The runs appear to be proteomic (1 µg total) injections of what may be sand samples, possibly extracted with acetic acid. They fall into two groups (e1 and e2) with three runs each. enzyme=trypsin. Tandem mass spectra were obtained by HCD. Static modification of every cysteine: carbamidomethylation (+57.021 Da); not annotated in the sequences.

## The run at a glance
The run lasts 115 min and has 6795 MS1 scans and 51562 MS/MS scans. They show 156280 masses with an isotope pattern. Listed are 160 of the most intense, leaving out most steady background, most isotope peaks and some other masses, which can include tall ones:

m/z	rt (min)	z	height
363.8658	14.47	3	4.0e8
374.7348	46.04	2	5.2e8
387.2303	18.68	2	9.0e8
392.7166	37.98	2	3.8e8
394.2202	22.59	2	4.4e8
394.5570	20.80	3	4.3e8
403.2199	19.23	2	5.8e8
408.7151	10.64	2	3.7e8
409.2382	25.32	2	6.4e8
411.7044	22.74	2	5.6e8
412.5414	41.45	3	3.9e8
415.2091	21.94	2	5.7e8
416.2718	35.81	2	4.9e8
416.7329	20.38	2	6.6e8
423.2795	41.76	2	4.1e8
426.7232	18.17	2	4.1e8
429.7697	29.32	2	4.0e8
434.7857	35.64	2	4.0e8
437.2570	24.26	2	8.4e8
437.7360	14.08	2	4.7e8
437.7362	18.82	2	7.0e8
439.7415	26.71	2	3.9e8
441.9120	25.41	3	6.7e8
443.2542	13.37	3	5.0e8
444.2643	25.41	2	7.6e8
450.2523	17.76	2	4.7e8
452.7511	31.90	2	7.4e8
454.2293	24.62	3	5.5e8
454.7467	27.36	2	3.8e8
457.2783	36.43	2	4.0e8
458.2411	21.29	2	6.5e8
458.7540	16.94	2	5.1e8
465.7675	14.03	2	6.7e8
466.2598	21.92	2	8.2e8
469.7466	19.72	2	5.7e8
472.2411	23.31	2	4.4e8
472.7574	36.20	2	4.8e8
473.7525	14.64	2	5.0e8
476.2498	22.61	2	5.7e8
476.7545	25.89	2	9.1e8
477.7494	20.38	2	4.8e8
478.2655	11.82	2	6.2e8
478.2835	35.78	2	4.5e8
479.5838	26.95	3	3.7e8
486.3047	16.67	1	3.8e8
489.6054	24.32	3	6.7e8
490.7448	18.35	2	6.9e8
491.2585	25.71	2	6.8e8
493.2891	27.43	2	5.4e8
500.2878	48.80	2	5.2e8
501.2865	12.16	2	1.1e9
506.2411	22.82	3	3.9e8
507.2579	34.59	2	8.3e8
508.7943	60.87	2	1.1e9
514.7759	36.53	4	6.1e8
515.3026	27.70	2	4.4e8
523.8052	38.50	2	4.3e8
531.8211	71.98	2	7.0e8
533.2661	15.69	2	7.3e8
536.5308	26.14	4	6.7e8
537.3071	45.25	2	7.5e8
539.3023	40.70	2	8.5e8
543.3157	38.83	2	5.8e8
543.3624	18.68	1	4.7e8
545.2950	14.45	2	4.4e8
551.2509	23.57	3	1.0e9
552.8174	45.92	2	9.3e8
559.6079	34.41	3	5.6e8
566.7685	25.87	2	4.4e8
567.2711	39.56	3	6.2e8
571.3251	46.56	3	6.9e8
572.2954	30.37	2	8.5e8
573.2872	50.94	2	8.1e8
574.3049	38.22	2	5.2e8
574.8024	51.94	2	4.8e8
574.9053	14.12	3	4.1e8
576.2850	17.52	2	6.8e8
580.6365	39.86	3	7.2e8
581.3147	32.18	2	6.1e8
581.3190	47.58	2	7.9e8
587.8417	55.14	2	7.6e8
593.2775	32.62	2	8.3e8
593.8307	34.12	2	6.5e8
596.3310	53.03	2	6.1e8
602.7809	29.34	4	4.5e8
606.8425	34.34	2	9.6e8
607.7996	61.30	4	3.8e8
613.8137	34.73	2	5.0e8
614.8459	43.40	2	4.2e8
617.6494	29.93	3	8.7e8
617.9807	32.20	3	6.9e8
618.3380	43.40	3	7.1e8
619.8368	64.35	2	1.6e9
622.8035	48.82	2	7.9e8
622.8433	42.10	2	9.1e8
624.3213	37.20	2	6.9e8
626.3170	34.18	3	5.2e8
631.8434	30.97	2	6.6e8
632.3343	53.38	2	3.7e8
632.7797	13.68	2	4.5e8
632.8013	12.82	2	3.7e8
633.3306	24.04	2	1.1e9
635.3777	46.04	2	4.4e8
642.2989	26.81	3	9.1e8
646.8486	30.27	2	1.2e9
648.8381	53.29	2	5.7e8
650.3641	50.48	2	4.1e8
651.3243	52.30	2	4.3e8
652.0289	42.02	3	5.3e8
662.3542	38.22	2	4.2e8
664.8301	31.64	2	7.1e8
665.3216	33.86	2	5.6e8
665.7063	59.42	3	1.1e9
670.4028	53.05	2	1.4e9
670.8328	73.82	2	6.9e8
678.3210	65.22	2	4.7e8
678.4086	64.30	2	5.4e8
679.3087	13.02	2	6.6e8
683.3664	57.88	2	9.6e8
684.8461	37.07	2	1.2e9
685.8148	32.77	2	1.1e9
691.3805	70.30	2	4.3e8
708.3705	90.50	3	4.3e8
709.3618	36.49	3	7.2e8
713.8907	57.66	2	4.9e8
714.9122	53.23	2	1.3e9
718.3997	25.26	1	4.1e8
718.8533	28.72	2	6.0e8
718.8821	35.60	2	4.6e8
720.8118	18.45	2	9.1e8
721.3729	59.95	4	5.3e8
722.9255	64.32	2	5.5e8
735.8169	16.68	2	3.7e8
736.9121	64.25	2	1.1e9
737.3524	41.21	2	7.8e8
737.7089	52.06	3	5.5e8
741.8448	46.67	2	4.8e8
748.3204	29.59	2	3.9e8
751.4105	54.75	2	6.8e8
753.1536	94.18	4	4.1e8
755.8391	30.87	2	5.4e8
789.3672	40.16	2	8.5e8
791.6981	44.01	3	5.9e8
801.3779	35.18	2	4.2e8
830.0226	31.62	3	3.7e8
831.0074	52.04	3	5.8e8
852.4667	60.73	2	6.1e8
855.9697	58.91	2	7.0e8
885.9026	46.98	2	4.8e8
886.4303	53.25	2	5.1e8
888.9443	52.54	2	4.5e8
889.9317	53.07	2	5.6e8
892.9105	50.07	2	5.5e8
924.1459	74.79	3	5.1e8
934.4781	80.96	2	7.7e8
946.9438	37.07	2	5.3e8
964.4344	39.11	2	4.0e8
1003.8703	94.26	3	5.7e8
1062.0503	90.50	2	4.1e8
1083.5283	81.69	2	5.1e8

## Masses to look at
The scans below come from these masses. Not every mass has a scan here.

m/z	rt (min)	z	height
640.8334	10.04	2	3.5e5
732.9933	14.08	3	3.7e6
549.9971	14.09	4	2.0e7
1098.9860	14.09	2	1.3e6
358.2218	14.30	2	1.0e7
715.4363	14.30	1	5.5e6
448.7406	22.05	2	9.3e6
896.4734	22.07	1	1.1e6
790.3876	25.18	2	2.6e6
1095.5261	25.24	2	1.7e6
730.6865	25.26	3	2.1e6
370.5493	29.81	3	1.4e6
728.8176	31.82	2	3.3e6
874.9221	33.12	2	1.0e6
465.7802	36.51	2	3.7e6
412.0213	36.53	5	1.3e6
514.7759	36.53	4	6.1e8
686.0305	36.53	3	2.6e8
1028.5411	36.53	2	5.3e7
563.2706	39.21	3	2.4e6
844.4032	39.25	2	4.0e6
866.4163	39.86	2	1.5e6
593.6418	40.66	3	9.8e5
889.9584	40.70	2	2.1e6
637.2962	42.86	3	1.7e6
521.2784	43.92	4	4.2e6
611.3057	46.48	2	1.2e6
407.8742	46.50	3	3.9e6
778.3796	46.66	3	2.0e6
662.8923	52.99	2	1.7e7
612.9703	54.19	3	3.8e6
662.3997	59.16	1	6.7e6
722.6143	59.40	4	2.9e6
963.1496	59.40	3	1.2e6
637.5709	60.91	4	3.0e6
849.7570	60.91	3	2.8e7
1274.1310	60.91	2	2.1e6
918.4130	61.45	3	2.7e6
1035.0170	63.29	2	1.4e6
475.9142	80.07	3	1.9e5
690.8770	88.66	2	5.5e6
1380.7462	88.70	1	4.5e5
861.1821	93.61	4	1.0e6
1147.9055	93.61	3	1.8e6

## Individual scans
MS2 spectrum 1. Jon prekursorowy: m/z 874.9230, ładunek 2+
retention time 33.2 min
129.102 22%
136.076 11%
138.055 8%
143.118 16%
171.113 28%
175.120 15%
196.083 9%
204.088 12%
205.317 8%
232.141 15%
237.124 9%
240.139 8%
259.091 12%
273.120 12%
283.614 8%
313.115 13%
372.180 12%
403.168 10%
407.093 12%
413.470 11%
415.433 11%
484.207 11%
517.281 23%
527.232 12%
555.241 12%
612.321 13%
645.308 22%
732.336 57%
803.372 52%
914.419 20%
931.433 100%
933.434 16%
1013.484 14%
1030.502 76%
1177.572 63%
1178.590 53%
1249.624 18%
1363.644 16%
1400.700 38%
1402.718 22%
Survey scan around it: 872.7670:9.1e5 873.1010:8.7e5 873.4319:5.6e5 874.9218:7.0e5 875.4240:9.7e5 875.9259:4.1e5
Peak identities: 143.118: a2 | 171.113: b2 | 175.120: y1 | 232.141: y2 | 273.120: internal-SNA | 484.207: b5-NH3 | 555.241: b6-NH3 | 645.308: y7 | 732.336: y8 | 803.372: y9 | 914.419: y10-NH3 | 931.433: y10 | 1013.484: y11-NH3 | 1030.502: y11 | 1177.572: y12
Candidate sequences: {"GLESNAFVQASGNGANGR": "99%"}

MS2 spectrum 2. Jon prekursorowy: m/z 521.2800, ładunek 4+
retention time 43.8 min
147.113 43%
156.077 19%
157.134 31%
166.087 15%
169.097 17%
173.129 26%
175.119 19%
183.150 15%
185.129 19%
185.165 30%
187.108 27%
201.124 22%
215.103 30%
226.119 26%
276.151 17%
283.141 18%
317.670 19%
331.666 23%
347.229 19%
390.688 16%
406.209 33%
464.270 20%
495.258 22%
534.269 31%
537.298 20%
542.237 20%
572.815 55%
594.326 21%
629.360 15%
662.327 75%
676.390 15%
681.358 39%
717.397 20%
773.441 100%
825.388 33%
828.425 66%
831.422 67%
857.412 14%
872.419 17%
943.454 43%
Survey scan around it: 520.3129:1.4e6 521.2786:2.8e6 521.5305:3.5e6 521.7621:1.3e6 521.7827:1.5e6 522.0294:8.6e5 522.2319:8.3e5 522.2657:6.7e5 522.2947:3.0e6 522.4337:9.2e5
Peak identities: 147.113: y1 | 331.666: b5++ | 347.229: y3 | 406.209: b3 | 534.269: b4 | 537.298: y10++ | 572.815: y11++ | 629.360: y12++ | 662.327: b5 | 676.390: y6 | 773.441: y7 | 825.388: b6
Candidate sequences: {"(+26)-ELHQQYLAGDKPTLDSLK": "85%"}

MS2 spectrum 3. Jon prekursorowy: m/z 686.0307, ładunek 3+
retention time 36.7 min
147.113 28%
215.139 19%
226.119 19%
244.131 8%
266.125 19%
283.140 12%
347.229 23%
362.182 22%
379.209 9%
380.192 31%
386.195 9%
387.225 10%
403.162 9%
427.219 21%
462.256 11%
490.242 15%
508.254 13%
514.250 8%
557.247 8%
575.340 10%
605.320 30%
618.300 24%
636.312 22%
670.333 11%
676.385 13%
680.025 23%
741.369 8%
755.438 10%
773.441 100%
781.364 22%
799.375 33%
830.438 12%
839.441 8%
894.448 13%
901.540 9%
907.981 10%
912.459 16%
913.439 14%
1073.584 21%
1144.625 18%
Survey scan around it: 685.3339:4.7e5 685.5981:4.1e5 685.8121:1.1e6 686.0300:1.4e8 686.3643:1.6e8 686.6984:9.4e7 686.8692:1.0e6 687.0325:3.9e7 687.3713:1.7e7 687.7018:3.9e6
Relative to scan 2, the neutral mass is about 26.02 Da lighter. Shared peaks include that scan's y1, y3, y6 and y7. Moved by the same mass: that scan's b3 to 380.192, b4 to 508.254, b5 to 636.312, b6 to 799.375.
Peak identities: 147.113: y1 | 215.139: a2 | 244.131: internal-DK | 266.125: internal-HQ | 347.229: y3 | 362.182: b3-H2O | 379.209: internal-LHQ | 380.192: b3 | 387.225: y7++ | 427.219: internal-PTLD | 462.256: y4 | 490.242: b4-H2O | 508.254: b4 | 514.250: internal-PTLDS | 557.247: internal-HQQY | 575.340: y5 | 605.320: y16+++ | 618.300: b5-H2O | 636.312: b5 | 676.385: y6 | 680.025: precursor-H2O+++ | 741.369: b13++ | 755.438: y7-H2O | 773.441: y7 | 781.364: b6-H2O | 799.375: b6 | 830.438: y15-NH3++ | 894.448: b7-H2O | 901.540: y8 | 912.459: b7 | 1073.584: y10 | 1144.625: y11
Candidate sequences: {"ELHQQYLAGDKPTLDSLK": "99%"}

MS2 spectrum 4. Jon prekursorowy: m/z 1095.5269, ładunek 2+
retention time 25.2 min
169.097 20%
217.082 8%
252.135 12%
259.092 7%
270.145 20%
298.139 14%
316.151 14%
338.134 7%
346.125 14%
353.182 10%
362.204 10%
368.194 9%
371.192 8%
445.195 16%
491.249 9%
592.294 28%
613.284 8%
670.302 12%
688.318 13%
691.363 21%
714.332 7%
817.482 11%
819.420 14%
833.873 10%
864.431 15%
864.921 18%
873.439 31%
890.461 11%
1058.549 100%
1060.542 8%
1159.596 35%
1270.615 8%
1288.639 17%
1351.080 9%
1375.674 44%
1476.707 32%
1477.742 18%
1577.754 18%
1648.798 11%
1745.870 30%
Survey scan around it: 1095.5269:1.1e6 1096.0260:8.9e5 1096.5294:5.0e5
Peak identities: 169.097: b2-H2O | 217.082: internal-SE | 252.135: internal-PAT-H2O | 259.092: internal-EE | 270.145: internal-PAT | 298.139: b3-H2O | 316.151: b3 | 346.125: internal-SEE | 362.204: y3 | 368.194: internal-PAAQ | 371.192: internal-PATT | 445.195: b4 | 491.249: y4 | 592.294: y5 | 613.284: b6 | 691.363: y6 | 714.332: b7 | 819.420: y7 | 864.431: y17-H2O++ | 864.921: y17-NH3++ | 873.439: y17++ | 890.461: y8 | 1058.549: y10 | 1159.596: y11 | 1288.639: y12 | 1375.674: y13 | 1476.707: y14 | 1577.754: y15 | 1648.798: y16 | 1745.870: y17
Candidate sequences: {"VSEEPATTSETPAAQVTESQK": "99%"}

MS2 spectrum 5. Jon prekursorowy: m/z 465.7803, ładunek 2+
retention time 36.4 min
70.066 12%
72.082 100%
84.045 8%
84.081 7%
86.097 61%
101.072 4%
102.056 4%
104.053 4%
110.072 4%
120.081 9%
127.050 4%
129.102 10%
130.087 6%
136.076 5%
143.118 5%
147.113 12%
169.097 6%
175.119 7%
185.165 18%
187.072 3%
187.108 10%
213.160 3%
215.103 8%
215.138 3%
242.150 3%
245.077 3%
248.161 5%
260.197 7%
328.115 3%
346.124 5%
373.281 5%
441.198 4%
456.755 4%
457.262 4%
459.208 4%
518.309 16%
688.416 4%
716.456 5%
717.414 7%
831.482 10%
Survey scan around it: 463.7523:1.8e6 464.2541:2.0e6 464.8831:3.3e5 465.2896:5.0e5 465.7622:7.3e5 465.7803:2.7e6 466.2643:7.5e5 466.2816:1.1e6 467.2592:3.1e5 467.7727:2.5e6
Peak identities: 72.082: immonium V | 84.045: immonium E-H2O | 84.081: immonium K-NH3 | 86.097: immonium L/I | 102.056: immonium E | 129.102: y1-H2O | 130.087: y1-NH3 | 147.113: y1 | 187.108: a2 | 215.103: b2 | 215.138: internal-TI | 245.077: internal-DE | 260.197: y2 | 328.115: internal-DET-H2O | 346.124: internal-DET | 373.281: y3 | 457.262: precursor-NH3++ | 459.208: internal-DETI | 716.456: y6 | 831.482: y7
Candidate sequences: {"VDETILLK": "98%"}

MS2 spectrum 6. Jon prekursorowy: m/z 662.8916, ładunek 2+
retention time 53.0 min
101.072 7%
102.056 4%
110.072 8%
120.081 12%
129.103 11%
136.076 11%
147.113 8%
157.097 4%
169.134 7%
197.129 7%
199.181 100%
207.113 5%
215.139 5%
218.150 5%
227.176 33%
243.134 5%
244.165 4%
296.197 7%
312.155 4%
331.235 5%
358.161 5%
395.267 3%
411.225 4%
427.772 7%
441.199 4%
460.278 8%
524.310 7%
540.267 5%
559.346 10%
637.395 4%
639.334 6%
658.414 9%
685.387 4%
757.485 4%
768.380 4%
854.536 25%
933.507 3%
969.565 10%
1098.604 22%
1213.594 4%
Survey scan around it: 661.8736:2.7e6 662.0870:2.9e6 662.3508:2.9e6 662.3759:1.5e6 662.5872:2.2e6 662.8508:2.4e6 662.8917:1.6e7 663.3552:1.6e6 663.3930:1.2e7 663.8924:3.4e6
Peak identities: 102.056: immonium E | 129.103: y1-H2O | 147.113: y1 | 169.134: internal-PV-CO | 197.129: internal-PV | 199.181: a2 | 215.139: internal-IE-CO | 218.150: y2 | 227.176: b2 | 243.134: internal-IE | 296.197: internal-PVV | 312.155: internal-DPV | 331.235: y3 | 358.161: internal-IED | 395.267: internal-PVVV | 411.225: internal-DPVV | 427.772: y8++ | 441.199: internal-EDPV | 460.278: y4 | 524.310: internal-PVVVE | 559.346: y5 | 637.395: internal-PVVVEL | 658.414: y6 | 757.485: y7 | 854.536: y8 | 969.565: y9 | 1098.604: y10
Candidate sequences: {"LIEDPVVVELAK": "99%"}

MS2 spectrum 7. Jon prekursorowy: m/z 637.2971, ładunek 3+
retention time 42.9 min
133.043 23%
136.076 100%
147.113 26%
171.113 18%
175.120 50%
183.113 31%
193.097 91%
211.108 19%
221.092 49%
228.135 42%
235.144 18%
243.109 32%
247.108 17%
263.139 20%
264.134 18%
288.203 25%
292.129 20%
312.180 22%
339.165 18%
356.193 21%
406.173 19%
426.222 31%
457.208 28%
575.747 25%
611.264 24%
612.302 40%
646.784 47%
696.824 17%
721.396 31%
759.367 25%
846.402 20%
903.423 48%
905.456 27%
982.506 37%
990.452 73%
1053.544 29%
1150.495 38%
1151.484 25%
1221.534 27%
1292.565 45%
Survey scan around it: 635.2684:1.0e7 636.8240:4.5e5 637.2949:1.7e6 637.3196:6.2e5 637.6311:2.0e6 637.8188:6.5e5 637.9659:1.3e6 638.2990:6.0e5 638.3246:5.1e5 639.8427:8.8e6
Peak identities: 133.043: immonium C(cam) | 136.076: immonium Y | 171.113: internal-VA | 175.120: y1 | 211.108: b2-NH3 | 228.135: b2 | 235.144: internal-YV-CO | 243.109: internal-NQ | 263.139: internal-YV | 312.180: y2 | 339.165: b3-NH3 | 356.193: b3 | 426.222: y3 | 575.747: y9++ | 611.264: y10++ | 612.302: y4 | 646.784: y11++ | 759.367: y5 | 846.402: y6 | 903.423: y7 | 990.452: y8 | 1150.495: y9 | 1221.534: y10 | 1292.565: y11
Candidate sequences: {"LNQYVAACSGSFWNHR": "99%"}
Probable second peptide in the scan: GYAGGFGTTLMAK (2+, m/z 637.32): 147.113: y1 | 221.092: b2 | 292.129: b3 | 406.173: b5 | 721.396: y7 | 982.506: y10 | 1053.544: y11

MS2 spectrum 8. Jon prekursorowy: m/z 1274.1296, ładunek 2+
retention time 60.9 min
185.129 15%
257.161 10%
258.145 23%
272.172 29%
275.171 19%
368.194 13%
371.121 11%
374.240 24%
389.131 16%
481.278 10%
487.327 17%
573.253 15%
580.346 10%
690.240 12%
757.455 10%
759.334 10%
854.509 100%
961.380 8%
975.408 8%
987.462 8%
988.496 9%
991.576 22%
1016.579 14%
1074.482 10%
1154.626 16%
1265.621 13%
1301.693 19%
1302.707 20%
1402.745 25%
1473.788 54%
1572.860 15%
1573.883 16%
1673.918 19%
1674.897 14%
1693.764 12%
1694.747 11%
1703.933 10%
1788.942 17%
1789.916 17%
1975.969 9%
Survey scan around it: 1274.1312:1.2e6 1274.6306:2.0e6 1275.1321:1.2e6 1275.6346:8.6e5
Peak identities: 185.129: b2 | 257.161: y2-H2O | 258.145: y2-NH3 | 275.171: y2 | 368.194: internal-PNGV | 374.240: y3 | 389.131: internal-EGSD | 481.278: internal-PNGVI | 487.327: y4 | 573.253: b6 | 580.346: internal-PNGVIV | 757.455: y7 | 759.334: b7 | 854.509: y8 | 975.408: b9 | 991.576: y9 | 1074.482: b10 | 1154.626: y10 | 1265.621: precursor-NH3++ | 1301.693: y11 | 1302.707: y11 iso1 | 1402.745: y12 | 1473.788: y13 | 1572.860: y14 | 1673.918: y15 | 1693.764: b15 | 1788.942: y16
Candidate sequences: {"AIEGSDWDTVATFYHPNGVIVQK": "99%"}

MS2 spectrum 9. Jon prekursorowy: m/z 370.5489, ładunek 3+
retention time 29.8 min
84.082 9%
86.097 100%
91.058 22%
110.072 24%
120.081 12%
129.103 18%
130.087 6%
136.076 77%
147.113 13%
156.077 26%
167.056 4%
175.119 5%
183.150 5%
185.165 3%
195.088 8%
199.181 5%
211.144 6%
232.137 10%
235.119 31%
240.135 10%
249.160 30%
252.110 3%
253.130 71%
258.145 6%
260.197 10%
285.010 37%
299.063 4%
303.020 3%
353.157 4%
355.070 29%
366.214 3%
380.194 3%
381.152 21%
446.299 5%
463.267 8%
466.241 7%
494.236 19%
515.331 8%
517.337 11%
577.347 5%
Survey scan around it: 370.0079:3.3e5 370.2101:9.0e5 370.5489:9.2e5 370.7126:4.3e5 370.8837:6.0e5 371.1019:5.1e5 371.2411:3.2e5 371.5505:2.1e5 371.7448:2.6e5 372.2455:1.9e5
Peak identities: 84.082: immonium K-NH3 | 86.097: immonium L/I | 110.072: immonium H | 129.103: y1-H2O | 130.087: y1-NH3 | 147.113: y1 | 195.088: b2 | 240.135: internal-VAS-H2O | 252.110: b3 | 258.145: internal-VAS | 260.197: y2 | 353.157: a4 | 381.152: b4 | 446.299: y4 | 466.241: a5 | 494.236: b5 | 517.337: y5
Candidate sequences: {"HGGELVASVLK": "99%"}

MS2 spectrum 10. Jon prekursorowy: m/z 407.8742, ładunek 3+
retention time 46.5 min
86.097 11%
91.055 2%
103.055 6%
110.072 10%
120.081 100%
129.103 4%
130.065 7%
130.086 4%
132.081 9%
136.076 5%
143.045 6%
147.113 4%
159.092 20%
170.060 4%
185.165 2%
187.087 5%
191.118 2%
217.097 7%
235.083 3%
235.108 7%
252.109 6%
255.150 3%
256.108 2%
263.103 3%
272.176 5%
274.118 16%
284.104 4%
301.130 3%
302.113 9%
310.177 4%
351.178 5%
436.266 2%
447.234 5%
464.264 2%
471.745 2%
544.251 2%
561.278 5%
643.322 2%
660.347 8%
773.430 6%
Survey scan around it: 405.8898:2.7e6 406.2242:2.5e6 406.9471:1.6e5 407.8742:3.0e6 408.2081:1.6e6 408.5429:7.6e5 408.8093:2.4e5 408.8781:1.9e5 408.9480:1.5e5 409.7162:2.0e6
Peak identities: 86.097: immonium L/I | 110.072: immonium H | 120.081: immonium F | 129.103: y1-H2O | 130.086: y1-NH3 | 136.076: immonium Y | 147.113: y1 | 159.092: immonium W | 235.108: a2 | 252.109: internal-NH | 263.103: b2 | 274.118: internal-DW-CO | 301.130: internal-HY | 302.113: internal-DW | 310.177: y2 | 351.178: internal-VNH | 447.234: y3 | 464.264: internal-LVNH | 471.745: y7-NH3++ | 544.251: b4-H2O | 561.278: y4 | 643.322: b5-H2O | 660.347: y5 | 773.430: y6
Candidate sequences: {"FDWLVNHYK": "99%"}

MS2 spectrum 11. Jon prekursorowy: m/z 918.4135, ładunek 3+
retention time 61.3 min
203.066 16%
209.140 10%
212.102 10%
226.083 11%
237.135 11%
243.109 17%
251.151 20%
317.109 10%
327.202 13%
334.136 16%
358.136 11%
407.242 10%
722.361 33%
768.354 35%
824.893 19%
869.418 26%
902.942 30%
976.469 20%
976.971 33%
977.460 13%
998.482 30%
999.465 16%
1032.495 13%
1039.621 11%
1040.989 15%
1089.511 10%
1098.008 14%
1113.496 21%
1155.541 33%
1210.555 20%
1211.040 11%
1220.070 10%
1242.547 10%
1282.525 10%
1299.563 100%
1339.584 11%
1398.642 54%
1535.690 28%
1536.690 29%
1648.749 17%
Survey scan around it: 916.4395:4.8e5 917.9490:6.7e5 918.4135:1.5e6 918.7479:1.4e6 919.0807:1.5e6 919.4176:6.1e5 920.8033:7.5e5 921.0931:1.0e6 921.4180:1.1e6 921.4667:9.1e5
Peak identities: 203.066: b2 | 209.140: internal-HV-CO | 237.135: internal-HV | 243.109: internal-NQ | 251.151: internal-LH | 317.109: b3 | 358.136: internal-DNQ | 407.242: internal-GVLH | 722.361: y6 | 768.354: y13++ | 824.893: y14++ | 869.418: y7 | 902.942: y16++ | 976.469: y17++ | 976.971: y17++ iso1 | 998.482: y8 | 1040.989: y18++ | 1089.511: y19-NH3++ | 1098.008: y19++ | 1113.496: y9 | 1210.555: y21-NH3++ | 1242.547: y10 | 1282.525: y11-NH3 | 1299.563: y11 | 1398.642: y12 | 1535.690: y13 | 1536.690: y13 iso1
Candidate sequences: {"SDNQNNEFGVLHVGEDEFGNTFQR": "99%"}

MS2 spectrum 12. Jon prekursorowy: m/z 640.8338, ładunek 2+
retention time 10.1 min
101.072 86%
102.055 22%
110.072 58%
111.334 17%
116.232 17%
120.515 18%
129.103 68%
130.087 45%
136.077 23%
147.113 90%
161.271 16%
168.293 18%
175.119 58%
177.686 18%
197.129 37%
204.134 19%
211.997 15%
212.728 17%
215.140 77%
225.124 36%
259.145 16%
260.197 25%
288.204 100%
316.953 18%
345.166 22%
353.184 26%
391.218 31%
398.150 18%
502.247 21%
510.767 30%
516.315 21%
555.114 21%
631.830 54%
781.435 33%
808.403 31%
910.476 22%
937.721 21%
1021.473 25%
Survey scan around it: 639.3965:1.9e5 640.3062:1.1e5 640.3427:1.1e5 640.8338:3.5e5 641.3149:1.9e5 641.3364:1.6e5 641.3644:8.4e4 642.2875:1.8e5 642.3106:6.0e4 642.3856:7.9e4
Peak identities: 101.072: immonium Q | 102.055: a1 | 110.072: immonium H | 129.103: y1-H2O | 130.087: y1-NH3 | 147.113: y1 | 215.140: a2 | 225.124: b2-H2O | 260.197: y2 | 353.184: b3-H2O | 391.218: y6++ | 510.767: y8-H2O++ | 516.315: y4 | 631.830: precursor-H2O++ | 781.435: y6 | 910.476: y7 | 1021.473: b8
Candidate sequences: {"ELQEHQQQLK": "99%"}

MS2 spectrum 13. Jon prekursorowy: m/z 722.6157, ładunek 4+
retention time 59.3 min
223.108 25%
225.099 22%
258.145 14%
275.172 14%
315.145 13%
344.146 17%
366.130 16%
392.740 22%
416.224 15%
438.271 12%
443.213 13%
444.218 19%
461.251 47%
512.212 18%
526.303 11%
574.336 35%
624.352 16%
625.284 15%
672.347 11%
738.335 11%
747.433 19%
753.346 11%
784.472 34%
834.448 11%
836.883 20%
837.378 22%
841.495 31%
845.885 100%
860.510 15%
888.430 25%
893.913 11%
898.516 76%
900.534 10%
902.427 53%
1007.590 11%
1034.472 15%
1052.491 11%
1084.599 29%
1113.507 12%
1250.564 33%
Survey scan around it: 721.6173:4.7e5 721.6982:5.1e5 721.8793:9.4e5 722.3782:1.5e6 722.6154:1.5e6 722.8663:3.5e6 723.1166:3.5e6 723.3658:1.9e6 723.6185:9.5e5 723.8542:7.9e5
Peak identities: 225.099: b2 | 258.145: y2-NH3 | 275.172: y2 | 315.145: internal-WQ | 392.740: y6++ | 461.251: y3 | 512.212: b5 | 574.336: y4 | 738.335: b14++ | 753.346: b7 | 784.472: y6 | 836.883: b17-H2O++ | 837.378: b17-NH3++ | 841.495: y7 | 845.885: b17++ | 893.913: b18-NH3++ | 898.516: y8 | 902.427: b18++ | 1052.491: b21++ | 1084.599: y9 | 1113.507: b11 | 1250.564: b12
Candidate sequences: {"HSETGLQGMTAHPQSAGIWGGPLLWQK": "99%"}

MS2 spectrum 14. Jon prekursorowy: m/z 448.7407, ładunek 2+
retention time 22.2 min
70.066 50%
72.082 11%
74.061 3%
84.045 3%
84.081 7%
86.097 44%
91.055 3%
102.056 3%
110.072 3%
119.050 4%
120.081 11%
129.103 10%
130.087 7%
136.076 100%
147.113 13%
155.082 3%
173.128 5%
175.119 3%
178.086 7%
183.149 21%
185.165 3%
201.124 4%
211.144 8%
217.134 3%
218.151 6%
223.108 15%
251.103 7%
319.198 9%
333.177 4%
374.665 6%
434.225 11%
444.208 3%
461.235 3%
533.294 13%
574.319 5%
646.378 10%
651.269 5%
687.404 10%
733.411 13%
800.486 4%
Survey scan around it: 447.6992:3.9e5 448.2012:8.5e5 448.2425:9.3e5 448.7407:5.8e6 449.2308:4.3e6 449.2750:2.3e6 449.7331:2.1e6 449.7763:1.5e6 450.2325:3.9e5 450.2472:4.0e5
Peak identities: 72.082: immonium V | 74.061: immonium T | 84.081: immonium K-NH3 | 86.097: immonium L/I | 129.103: y1-H2O | 130.087: y1-NH3 | 136.076: immonium Y | 147.113: y1 | 201.124: y2-NH3 | 218.151: y2 | 223.108: a2 | 251.103: b2 | 319.198: y3 | 434.225: y4 | 533.294: y5 | 646.378: y6 | 733.411: y7
Candidate sequences: {"YSIVDTAK": "99%"}

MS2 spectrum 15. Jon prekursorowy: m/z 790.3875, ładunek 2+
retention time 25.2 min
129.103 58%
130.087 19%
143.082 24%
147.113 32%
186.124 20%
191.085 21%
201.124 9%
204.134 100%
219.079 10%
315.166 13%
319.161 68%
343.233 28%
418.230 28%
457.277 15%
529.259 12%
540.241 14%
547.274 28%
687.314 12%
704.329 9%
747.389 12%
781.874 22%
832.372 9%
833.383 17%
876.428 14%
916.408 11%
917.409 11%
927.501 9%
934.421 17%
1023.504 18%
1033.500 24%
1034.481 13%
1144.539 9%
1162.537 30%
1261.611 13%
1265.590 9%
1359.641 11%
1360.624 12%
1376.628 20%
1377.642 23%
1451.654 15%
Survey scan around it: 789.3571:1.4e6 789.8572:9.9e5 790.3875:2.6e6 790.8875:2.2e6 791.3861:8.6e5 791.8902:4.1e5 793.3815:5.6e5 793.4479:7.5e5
Peak identities: 129.103: y1-H2O | 130.087: y1-NH3 | 147.113: y1 | 186.124: b2 | 201.124: internal-TV | 204.134: y2 | 315.166: b3 | 319.161: y3 | 418.230: y4 | 529.259: y5-H2O | 540.241: b5-NH3 | 547.274: y5 | 687.314: b6-NH3 | 704.329: b6 | 747.389: y7 | 781.874: precursor-NH3++ | 833.383: b7 | 876.428: y8 | 916.408: b8-H2O | 917.409: b8-NH3 | 934.421: b8 | 1023.504: y9 | 1033.500: b9 | 1144.539: b10-H2O | 1162.537: b10 | 1261.611: b11 | 1265.590: y11 | 1376.628: b12 | 1377.642: y12-NH3 | 1451.654: y13
Candidate sequences: {"KGENQFETVEVDGK": "99%"}

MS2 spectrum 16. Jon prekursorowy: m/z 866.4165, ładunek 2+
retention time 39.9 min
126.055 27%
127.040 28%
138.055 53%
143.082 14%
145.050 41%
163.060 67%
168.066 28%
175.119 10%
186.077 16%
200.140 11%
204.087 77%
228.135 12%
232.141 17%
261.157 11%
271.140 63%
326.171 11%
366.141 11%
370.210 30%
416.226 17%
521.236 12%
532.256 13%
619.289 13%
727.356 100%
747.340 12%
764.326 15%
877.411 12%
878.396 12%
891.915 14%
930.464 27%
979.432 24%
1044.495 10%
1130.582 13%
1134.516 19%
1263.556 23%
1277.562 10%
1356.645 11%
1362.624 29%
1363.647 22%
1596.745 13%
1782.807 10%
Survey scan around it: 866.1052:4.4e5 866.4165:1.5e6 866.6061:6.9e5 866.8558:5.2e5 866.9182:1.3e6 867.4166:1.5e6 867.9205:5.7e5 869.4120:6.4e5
Peak identities: 143.082: b2 | 261.157: y2 | 271.140: b3 | 370.210: b4 | 521.236: y4 | 764.326: y6 | 877.411: y7 | 1134.516: y9 | 1263.556: y10 | 1362.624: y11
Candidate sequences: {"AAQVVEEQIDQEMNK": "99%"}

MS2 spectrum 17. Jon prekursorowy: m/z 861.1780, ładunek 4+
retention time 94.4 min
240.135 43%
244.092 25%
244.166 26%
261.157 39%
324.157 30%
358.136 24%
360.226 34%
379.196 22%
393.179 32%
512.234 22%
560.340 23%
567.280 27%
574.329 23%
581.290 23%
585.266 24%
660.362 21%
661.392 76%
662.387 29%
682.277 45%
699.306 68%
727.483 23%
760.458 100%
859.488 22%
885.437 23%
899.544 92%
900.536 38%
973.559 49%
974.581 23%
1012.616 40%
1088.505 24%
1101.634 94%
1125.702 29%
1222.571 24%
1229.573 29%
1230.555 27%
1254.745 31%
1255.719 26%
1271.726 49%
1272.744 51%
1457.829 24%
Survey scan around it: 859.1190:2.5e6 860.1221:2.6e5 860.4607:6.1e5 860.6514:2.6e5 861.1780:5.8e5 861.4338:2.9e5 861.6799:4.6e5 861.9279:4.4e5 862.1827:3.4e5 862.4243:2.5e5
Peak identities: 244.092: b2 | 261.157: y2 | 324.157: internal-PPE | 358.136: b4 | 360.226: y3 | 560.340: y5 | 585.266: b6 | 661.392: y6 | 682.277: b7-NH3 | 699.306: b7 | 760.458: y7 | 973.559: y9 | 1101.634: y11 | 1222.571: b12 | 1271.726: y13 | 1457.829: y14
Candidate sequences: {"DQGGINNPPESLVFDGENTWGIGANVVTSLVNK": "90%"}

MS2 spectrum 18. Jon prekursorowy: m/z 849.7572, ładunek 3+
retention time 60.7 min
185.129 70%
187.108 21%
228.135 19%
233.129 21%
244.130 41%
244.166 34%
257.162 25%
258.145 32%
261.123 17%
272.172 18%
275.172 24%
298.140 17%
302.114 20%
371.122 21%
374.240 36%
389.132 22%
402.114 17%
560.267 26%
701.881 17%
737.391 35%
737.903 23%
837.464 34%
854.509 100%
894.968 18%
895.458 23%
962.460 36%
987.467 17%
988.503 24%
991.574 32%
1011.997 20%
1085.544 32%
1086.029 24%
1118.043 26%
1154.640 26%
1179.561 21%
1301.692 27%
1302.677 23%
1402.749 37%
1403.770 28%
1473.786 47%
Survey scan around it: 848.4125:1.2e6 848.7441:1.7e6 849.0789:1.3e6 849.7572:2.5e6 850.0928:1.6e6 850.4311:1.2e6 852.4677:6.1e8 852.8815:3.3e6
Same neutral mass as scan 8, at another charge and at about the same time. The peaks in common include that scan's y2, y3, y8, y9, y10, y11, y12 and y13.
Peak identities: 185.129: b2 | 228.135: internal-VQ | 244.166: y4++ | 257.162: y2-H2O | 258.145: y2-NH3 | 275.172: y2 | 302.114: internal-DW | 374.240: y3 | 389.132: internal-EGSD | 701.881: y12++ | 737.391: y13++ | 837.464: y15++ | 854.509: y8 | 894.968: y16++ | 991.574: y9 | 1154.640: y10 | 1301.692: y11 | 1402.749: y12 | 1473.786: y13
Candidate sequences: {"AIEGSDWDTVATFYHPNGVIVQK": "99%"}

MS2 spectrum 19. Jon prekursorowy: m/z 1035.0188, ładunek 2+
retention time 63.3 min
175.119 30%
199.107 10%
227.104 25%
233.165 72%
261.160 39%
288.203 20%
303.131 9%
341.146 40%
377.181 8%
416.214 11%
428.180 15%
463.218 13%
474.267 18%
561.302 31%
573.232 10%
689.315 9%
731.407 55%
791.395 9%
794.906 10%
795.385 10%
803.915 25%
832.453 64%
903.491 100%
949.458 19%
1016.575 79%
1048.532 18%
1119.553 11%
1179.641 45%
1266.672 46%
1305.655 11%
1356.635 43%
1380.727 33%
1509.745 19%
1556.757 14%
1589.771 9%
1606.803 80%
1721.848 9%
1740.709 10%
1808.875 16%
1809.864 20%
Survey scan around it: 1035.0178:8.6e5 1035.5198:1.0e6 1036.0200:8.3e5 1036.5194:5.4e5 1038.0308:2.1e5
Peak identities: 175.119: y1 | 199.107: internal-PE-CO | 227.104: internal-PE | 233.165: a2 | 261.160: b2 | 288.203: y2 | 341.146: internal-PEN | 428.180: internal-PENS | 463.218: b4 | 474.267: y4 | 561.302: y5 | 689.315: b6 | 731.407: y7 | 794.906: y15-H2O++ | 795.385: y15-NH3++ | 803.915: y15++ | 832.453: y8 | 903.491: y9 | 1016.575: y10 | 1179.641: y11 | 1266.672: y12 | 1380.727: y13 | 1509.745: y14 | 1589.771: y15-NH3 | 1606.803: y15 | 1721.848: y16 | 1808.875: y17 | 1809.864: y17 iso1
Candidate sequences: {"FLSDPENSYLATGLSGELR": "99%"}

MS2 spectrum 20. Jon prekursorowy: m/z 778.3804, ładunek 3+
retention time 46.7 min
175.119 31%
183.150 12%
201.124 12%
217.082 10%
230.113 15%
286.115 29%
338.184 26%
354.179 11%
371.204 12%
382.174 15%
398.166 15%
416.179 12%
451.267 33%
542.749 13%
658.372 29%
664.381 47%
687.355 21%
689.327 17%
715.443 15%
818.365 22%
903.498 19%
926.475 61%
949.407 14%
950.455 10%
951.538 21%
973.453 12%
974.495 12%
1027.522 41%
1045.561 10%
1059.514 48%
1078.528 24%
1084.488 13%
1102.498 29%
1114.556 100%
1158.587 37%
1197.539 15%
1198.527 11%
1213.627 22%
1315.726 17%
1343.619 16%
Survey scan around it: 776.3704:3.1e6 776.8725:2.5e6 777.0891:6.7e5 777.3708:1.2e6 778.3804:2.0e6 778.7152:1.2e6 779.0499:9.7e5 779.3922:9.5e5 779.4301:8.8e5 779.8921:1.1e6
Peak identities: 175.119: y1 | 217.082: internal-SE | 230.113: b3 | 338.184: y2 | 451.267: y3 | 664.381: y5 | 926.475: y7 | 1027.522: y8 | 1078.528: y19-H2O++ | 1114.556: y9 | 1213.627: y10
Candidate sequences: {"TGATCKVGQSEVSTFDNVIYR isolated at M+1": "75%", "TGATCKVGQ(deam)SEVSTFDNVIYR": "15%"}
The 1 Da shift has two readings: isotope or deamidation.

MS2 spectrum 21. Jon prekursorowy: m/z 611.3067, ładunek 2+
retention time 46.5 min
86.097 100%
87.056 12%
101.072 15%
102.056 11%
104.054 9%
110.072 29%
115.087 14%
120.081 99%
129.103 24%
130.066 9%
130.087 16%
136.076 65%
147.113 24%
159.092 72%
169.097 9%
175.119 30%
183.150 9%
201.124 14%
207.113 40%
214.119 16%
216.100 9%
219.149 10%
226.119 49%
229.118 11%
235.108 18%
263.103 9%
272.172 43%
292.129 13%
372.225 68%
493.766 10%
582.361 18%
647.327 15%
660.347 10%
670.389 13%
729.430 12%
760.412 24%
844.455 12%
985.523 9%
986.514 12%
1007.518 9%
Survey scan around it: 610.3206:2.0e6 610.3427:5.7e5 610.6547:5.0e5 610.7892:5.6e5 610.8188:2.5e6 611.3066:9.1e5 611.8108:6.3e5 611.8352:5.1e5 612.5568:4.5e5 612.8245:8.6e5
Peak identities: 86.097: immonium L/I | 87.056: immonium N | 110.072: immonium H | 120.081: immonium F | 129.103: y1-H2O | 130.087: y1-NH3 | 136.076: immonium Y | 147.113: y1 | 159.092: immonium W | 214.119: internal-VN | 235.108: a2 | 263.103: b2 | 660.347: y5
Candidate sequences: {"FDWLVNHYK": "30%"}

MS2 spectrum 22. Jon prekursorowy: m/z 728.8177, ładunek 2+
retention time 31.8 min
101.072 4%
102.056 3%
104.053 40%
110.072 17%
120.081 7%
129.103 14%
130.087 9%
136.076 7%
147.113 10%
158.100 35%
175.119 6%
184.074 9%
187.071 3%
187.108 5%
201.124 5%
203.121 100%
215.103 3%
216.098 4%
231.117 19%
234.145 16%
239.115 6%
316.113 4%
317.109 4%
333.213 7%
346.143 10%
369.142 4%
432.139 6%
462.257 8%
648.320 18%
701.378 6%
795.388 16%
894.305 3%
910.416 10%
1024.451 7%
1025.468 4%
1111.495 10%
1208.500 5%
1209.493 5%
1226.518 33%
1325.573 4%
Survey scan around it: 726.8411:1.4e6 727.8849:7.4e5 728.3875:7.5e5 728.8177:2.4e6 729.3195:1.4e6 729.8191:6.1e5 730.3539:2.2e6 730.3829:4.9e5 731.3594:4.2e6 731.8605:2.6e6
Peak identities: 102.056: immonium E | 104.053: immonium M | 120.081: immonium F | 129.103: y1-H2O | 130.087: y1-NH3 | 147.113: y1 | 187.071: internal-GE | 187.108: internal-VS | 203.121: a2 | 215.103: internal-VD | 231.117: b2 | 234.145: y2 | 316.113: internal-GEE | 317.109: internal-DSN | 333.213: y3 | 346.143: b3 | 432.139: internal-DSND | 462.257: y4 | 648.320: y6 | 795.388: y7 | 910.416: y8 | 1024.451: y9 | 1111.495: y10 | 1208.500: y11-H2O | 1209.493: y11-NH3 | 1226.518: y11
Candidate sequences: {"MVDSNDFGEEVSK": "99%"}

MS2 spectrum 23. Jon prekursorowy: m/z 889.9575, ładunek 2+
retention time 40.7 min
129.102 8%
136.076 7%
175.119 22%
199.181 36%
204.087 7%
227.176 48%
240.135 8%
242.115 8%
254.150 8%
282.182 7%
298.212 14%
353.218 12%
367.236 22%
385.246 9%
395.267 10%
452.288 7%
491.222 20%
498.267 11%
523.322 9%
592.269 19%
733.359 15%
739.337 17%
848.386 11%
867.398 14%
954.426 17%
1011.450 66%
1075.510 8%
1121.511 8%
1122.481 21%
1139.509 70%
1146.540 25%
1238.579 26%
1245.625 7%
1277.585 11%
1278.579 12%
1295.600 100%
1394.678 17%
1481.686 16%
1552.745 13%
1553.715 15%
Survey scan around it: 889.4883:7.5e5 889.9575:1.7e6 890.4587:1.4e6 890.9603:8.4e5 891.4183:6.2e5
Peak identities: 175.119: y1 | 199.181: a2 | 227.176: b2 | 298.212: b3 | 367.236: b4-H2O | 385.246: b4 | 491.222: y5 | 523.322: b6-H2O | 592.269: y6 | 739.337: y7 | 867.398: y8 | 954.426: y9 | 1011.450: y10 | 1122.481: y11-NH3 | 1139.509: y11 | 1238.579: y12 | 1277.585: y13-H2O | 1278.579: y13-NH3 | 1295.600: y13 | 1394.678: y14 | 1481.686: y15 | 1552.745: y16
Candidate sequences: {"LLASVGVQGSQFTGSGDR": "99%"}

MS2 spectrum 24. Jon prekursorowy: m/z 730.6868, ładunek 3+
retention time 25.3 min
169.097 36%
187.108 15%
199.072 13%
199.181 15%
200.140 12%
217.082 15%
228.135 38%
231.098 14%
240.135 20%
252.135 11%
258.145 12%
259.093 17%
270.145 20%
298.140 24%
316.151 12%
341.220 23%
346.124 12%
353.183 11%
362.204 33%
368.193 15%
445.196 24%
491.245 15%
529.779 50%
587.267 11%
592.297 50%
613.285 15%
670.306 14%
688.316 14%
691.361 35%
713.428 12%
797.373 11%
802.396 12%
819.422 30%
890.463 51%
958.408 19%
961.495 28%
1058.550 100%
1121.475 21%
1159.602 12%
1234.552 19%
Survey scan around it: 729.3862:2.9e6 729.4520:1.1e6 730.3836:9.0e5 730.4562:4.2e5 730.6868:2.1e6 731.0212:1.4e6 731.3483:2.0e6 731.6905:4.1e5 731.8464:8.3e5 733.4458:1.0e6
Same neutral mass as scan 4, in a different charge state and at about the same time. The peaks in common include that scan's y3, y4, y5, y6, y7, y8, y10 and y11.
Peak identities: 169.097: b2-H2O | 187.108: b2 | 199.072: internal-SE-H2O | 200.140: internal-QV-CO | 217.082: internal-SE | 228.135: internal-QV | 231.098: internal-ET | 240.135: internal-PAA | 252.135: internal-PAT-H2O | 258.145: y2-NH3 | 259.093: internal-EE | 270.145: internal-PAT | 298.140: b3-H2O | 316.151: b3 | 346.124: internal-SEE | 362.204: y3 | 368.193: internal-PAAQ | 445.196: b4 | 491.245: y4 | 529.779: y10++ | 587.267: internal-PATTSE | 592.297: y5 | 613.285: b6 | 691.361: y6 | 797.373: b8-H2O | 802.396: y7-NH3 | 819.422: y7 | 890.463: y8 | 961.495: y9 | 1058.550: y10 | 1159.602: y11
Candidate sequences: {"VSEEPATTSETPAAQVTESQK": "99%"}

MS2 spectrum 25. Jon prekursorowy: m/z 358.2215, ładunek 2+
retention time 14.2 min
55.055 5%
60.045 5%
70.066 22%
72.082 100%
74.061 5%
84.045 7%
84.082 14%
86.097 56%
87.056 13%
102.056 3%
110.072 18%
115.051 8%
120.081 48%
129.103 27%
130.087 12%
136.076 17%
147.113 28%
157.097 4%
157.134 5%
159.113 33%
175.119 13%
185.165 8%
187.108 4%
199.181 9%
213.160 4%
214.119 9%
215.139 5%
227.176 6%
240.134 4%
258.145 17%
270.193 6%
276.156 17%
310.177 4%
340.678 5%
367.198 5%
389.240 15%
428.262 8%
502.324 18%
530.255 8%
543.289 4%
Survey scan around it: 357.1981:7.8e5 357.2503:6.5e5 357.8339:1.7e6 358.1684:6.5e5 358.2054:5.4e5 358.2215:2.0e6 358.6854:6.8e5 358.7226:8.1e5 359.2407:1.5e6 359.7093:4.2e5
Peak identities: 72.082: immonium V | 84.045: immonium E-H2O | 84.082: immonium K-NH3 | 86.097: immonium L/I | 87.056: a2 | 102.056: immonium E | 115.051: b2 | 129.103: y1-H2O | 130.087: y1-NH3 | 147.113: y1 | 157.097: internal-GV | 185.165: internal-VI-CO | 199.181: internal-II-CO | 213.160: internal-VI | 214.119: b3 | 227.176: internal-II | 258.145: y2-H2O | 276.156: y2 | 389.240: y3 | 502.324: y4
Candidate sequences: {"GGVIIEK": "98%"}

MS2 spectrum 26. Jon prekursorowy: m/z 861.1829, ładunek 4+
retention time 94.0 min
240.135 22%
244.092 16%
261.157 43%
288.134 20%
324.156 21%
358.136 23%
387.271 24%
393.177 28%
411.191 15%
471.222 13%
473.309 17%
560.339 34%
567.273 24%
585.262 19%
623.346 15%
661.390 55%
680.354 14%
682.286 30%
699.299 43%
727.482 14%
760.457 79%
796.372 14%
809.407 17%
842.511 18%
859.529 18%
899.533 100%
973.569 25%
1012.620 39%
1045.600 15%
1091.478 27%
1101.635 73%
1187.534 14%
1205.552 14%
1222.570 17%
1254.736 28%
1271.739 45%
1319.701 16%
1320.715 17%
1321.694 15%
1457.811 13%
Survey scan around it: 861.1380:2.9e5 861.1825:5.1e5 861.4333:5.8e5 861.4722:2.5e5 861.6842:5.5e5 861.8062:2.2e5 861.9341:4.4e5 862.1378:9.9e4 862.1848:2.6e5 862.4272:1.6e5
Same precursor as scan 17 and at about the same time. The peaks in common include scan 17's y2, y5, y6, y7, y9, y11, y13 and y14.
Peak identities: 244.092: b2 | 261.157: y2 | 288.134: internal-TW | 324.156: internal-PPE | 358.136: b4 | 411.191: internal-PPES | 471.222: b5 | 473.309: y4 | 560.339: y5 | 585.262: b6 | 661.390: y6 | 682.286: b7-NH3 | 699.299: b7 | 760.457: y7 | 796.372: b8 | 842.511: y8-NH3 | 859.529: y8 | 973.569: y9 | 1091.478: b11-H2O | 1101.635: y11 | 1205.552: b12-NH3 | 1222.570: b12 | 1271.739: y13 | 1457.811: y14
Candidate sequences: {"DQGGINNPPESLVFDGENTWGIGANVVTSLVNK": "99%"}

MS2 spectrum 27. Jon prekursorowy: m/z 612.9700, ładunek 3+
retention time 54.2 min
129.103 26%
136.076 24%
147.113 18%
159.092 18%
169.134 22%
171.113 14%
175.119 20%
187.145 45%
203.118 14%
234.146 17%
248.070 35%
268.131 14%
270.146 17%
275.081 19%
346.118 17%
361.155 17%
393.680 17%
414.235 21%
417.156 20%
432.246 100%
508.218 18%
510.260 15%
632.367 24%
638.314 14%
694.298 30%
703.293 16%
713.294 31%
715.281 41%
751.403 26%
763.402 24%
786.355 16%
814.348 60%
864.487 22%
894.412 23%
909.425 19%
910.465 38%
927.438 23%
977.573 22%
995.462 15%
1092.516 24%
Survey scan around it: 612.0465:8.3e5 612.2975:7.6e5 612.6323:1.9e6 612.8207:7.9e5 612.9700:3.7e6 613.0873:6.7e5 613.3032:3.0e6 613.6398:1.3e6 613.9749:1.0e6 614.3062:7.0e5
Peak identities: 129.103: y1-H2O | 147.113: y1 | 234.146: y2 | 414.235: y4-H2O | 432.246: y4 | 632.367: y6 | 715.281: b7 | 763.402: y7 | 786.355: a8 | 814.348: b8 | 909.425: b9-H2O | 910.465: y8 | 927.438: b9
Candidate sequences: {"GFDHSGNVIFMSIPTSK": "99%"}

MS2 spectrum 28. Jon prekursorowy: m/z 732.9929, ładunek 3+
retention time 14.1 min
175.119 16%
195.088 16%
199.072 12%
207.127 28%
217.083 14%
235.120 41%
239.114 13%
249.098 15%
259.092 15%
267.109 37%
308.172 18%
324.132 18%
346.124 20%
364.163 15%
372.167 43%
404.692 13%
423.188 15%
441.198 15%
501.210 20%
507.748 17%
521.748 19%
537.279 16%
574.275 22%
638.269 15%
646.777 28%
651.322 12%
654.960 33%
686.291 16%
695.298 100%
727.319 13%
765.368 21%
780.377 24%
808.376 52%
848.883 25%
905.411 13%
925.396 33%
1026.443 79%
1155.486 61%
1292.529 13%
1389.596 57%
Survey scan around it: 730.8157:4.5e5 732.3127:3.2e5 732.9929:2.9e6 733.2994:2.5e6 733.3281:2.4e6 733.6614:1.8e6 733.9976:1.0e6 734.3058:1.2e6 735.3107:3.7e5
Peak identities: 175.119: y1 | 195.088: internal-HG | 235.120: internal-PH | 239.114: internal-HE-CO | 249.098: internal-HE-H2O | 267.109: internal-HE | 308.172: internal-HGI | 324.132: internal-EHG | 364.163: internal-PHE | 372.167: b3 | 404.692: b7++ | 501.210: b4 | 521.748: b9++ | 537.279: y4 | 638.269: b5 | 646.777: y10++ | 651.322: y5 | 654.960: y16+++ | 686.291: y11-H2O++ | 727.319: precursor-NH3+++ | 765.368: y6 | 780.377: a7 | 808.376: b7 | 848.883: y14++ | 925.396: y7 | 1026.443: y8 | 1155.486: y9 | 1389.596: y11
Candidate sequences: {"YAHEHGIPHETCNNYQAR": "99%"}

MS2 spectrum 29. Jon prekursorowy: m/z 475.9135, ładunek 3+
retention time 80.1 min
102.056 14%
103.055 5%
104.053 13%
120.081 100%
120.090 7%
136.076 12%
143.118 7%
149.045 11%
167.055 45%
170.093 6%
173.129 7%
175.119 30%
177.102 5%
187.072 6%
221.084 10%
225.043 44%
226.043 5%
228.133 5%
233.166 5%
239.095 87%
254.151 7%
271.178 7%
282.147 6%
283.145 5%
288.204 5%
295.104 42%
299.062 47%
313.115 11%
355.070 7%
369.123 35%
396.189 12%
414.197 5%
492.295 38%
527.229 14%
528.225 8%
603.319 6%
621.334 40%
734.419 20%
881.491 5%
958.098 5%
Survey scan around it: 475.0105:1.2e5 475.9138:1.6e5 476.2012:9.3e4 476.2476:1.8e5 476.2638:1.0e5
Peak identities: 102.056: a1 | 104.053: immonium M | 120.081: immonium F | 175.119: y1 | 187.072: b2 | 228.133: internal-IN | 271.178: y2-NH3 | 282.147: b3-H2O | 288.204: y2 | 396.189: b4-H2O | 414.197: b4 | 492.295: y4 | 527.229: b5-H2O | 603.319: y5-H2O | 621.334: y5 | 734.419: y6 | 881.491: y7
Candidate sequences: {"EGINMFLEGFIR": "99%"}

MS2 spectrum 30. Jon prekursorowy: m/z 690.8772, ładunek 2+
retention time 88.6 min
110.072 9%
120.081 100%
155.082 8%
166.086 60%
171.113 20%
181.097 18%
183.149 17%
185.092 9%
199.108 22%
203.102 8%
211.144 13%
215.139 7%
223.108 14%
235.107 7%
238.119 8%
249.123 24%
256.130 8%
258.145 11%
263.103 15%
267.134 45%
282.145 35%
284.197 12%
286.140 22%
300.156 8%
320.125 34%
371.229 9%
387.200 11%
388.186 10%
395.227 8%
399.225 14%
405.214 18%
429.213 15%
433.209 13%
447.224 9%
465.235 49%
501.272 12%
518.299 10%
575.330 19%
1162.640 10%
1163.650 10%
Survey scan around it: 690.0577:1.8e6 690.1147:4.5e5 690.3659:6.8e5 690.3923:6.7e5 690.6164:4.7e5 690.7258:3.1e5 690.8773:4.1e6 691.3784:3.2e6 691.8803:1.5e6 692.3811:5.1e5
Peak identities: 120.081: immonium F | 166.086: y1 | 171.113: internal-GL | 181.097: internal-PT-H2O | 183.149: internal-LP-CO | 185.092: internal-TT-H2O | 199.108: internal-PT | 203.102: internal-TT | 211.144: internal-LP | 235.107: a2 | 249.123: y2-H2O | 258.145: internal-LSG | 263.103: b2 | 267.134: y2 | 282.145: internal-PTT-H2O | 284.197: internal-GLL | 286.140: internal-DGL | 300.156: internal-PTT | 320.125: b3 | 371.229: internal-LLSG | 399.225: internal-DGLL | 405.214: a4 | 433.209: b4 | 447.224: y4-H2O | 465.235: y4
Candidate sequences: {"FDGLLLSGLPTTF": "99%"}

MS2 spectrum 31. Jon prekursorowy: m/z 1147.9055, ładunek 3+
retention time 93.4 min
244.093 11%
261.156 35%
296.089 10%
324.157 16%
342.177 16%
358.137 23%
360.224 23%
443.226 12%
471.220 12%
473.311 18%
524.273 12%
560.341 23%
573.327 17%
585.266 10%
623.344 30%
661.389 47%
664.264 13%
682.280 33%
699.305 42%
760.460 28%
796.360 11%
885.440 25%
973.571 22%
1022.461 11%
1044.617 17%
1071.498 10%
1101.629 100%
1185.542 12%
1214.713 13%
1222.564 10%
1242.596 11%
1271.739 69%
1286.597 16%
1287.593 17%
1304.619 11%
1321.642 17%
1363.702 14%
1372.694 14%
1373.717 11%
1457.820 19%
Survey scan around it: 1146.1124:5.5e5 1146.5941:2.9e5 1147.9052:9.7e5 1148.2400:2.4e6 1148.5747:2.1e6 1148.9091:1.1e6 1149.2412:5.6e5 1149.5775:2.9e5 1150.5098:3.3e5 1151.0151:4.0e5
The same neutral mass as scan 26, at another charge. Recurring here: scan 26's y4, y5, y6, y7, y9, y11, y13 and y14.
Peak identities: 244.093: b2 | 261.156: y2 | 324.157: internal-PPE | 342.177: internal-INN | 358.137: b4 | 360.224: y3 | 443.226: a5 | 471.220: b5 | 473.311: y4 | 524.273: internal-PPESL | 560.341: y5 | 585.266: b6 | 623.344: internal-PPESLV | 661.389: y6 | 682.280: b7-NH3 | 699.305: b7 | 760.460: y7 | 796.360: b8 | 973.571: y9 | 1022.461: b10 | 1044.617: y10 | 1101.629: y11 | 1214.713: y12 | 1222.564: b12 | 1271.739: y13 | 1304.619: b13-NH3 | 1321.642: b13 | 1363.702: y26-NH3++ | 1457.820: y14
Candidate sequences: {"DQGGINNPPESLVFDGENTWGIGANVVTSLVNK": "99%"}

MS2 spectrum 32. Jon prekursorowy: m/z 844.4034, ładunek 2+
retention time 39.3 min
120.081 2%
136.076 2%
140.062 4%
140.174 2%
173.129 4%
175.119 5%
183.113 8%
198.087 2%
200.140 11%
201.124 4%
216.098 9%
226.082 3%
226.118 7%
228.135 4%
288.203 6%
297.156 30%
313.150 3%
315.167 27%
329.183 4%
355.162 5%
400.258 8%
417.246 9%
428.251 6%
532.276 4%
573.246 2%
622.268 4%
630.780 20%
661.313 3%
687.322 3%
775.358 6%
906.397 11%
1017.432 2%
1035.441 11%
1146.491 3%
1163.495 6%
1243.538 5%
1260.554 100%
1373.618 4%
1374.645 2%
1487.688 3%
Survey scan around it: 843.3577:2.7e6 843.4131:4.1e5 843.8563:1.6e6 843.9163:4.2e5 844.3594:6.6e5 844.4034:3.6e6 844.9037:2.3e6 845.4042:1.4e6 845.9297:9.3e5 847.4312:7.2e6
Peak identities: 173.129: a2 | 175.119: y1 | 183.113: b2-H2O | 198.087: internal-TN-H2O | 200.140: internal-NL-CO | 201.124: b2 | 216.098: internal-TN | 226.118: internal-PQ | 228.135: internal-NL | 288.203: y2 | 297.156: b3-H2O | 315.167: b3 | 329.183: internal-TNL | 355.162: internal-PQE | 400.258: a4 | 417.246: y3 | 428.251: b4 | 532.276: y4 | 573.246: y9-H2O++ | 622.268: y10-NH3++ | 630.780: y10++ | 661.313: y5 | 687.322: y11++ | 775.358: y6 | 906.397: y7 | 1017.432: y8-H2O | 1035.441: y8 | 1163.495: y9 | 1260.554: y10 | 1487.688: y12
Candidate sequences: {"VTNLPQEMNEDELR": "99%"}

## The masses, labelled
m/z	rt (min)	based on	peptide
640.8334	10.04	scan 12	ELQEHQQQLK
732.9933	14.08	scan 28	YAHEHGIPHETCNNYQAR
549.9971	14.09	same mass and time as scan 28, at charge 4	YAHEHGIPHETCNNYQAR
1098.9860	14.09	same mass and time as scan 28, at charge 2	YAHEHGIPHETCNNYQAR
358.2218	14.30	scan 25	GGVIIEK
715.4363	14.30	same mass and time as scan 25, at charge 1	GGVIIEK
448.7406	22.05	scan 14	YSIVDTAK
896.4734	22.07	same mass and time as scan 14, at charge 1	YSIVDTAK
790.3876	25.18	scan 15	KGENQFETVEVDGK
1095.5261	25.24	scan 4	VSEEPATTSETPAAQVTESQK
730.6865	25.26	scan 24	VSEEPATTSETPAAQVTESQK
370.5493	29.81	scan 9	HGGELVASVLK
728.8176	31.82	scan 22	MVDSNDFGEEVSK
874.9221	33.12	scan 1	GLESNAFVQASGNGANGR
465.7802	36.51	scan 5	VDETILLK
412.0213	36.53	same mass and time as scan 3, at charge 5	ELHQQYLAGDKPTLDSLK
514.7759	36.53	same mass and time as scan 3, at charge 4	ELHQQYLAGDKPTLDSLK
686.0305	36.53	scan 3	ELHQQYLAGDKPTLDSLK
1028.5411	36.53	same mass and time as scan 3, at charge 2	ELHQQYLAGDKPTLDSLK
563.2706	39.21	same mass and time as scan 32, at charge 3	VTNLPQEMNEDELR
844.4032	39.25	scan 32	VTNLPQEMNEDELR
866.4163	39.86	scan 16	AAQVVEEQIDQEMNK
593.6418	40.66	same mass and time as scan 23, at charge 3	LLASVGVQGSQFTGSGDR
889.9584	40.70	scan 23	LLASVGVQGSQFTGSGDR
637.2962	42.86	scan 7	LNQYVAACSGSFWNHR
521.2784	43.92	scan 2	(+26)-ELHQQYLAGDKPTLDSLK
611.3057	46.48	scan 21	FDWLVNHYK (only a guess)
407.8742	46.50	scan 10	FDWLVNHYK
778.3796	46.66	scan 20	TGATCKVGQSEVSTFDNVIYR isolated at M+1 (uncertain)
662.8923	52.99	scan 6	LIEDPVVVELAK
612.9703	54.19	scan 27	GFDHSGNVIFMSIPTSK
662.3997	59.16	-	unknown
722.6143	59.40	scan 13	HSETGLQGMTAHPQSAGIWGGPLLWQK
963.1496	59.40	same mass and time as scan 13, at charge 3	HSETGLQGMTAHPQSAGIWGGPLLWQK
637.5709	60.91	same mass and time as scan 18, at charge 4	AIEGSDWDTVATFYHPNGVIVQK
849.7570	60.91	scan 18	AIEGSDWDTVATFYHPNGVIVQK
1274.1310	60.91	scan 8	AIEGSDWDTVATFYHPNGVIVQK
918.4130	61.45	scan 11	SDNQNNEFGVLHVGEDEFGNTFQR
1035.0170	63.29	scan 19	FLSDPENSYLATGLSGELR
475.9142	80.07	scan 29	EGINMFLEGFIR
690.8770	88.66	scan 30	FDGLLLSGLPTTF
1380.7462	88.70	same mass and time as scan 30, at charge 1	FDGLLLSGLPTTF
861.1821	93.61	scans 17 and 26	DQGGINNPPESLVFDGENTWGIGANVVTSLVNK
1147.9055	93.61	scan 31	DQGGINNPPESLVFDGENTWGIGANVVTSLVNK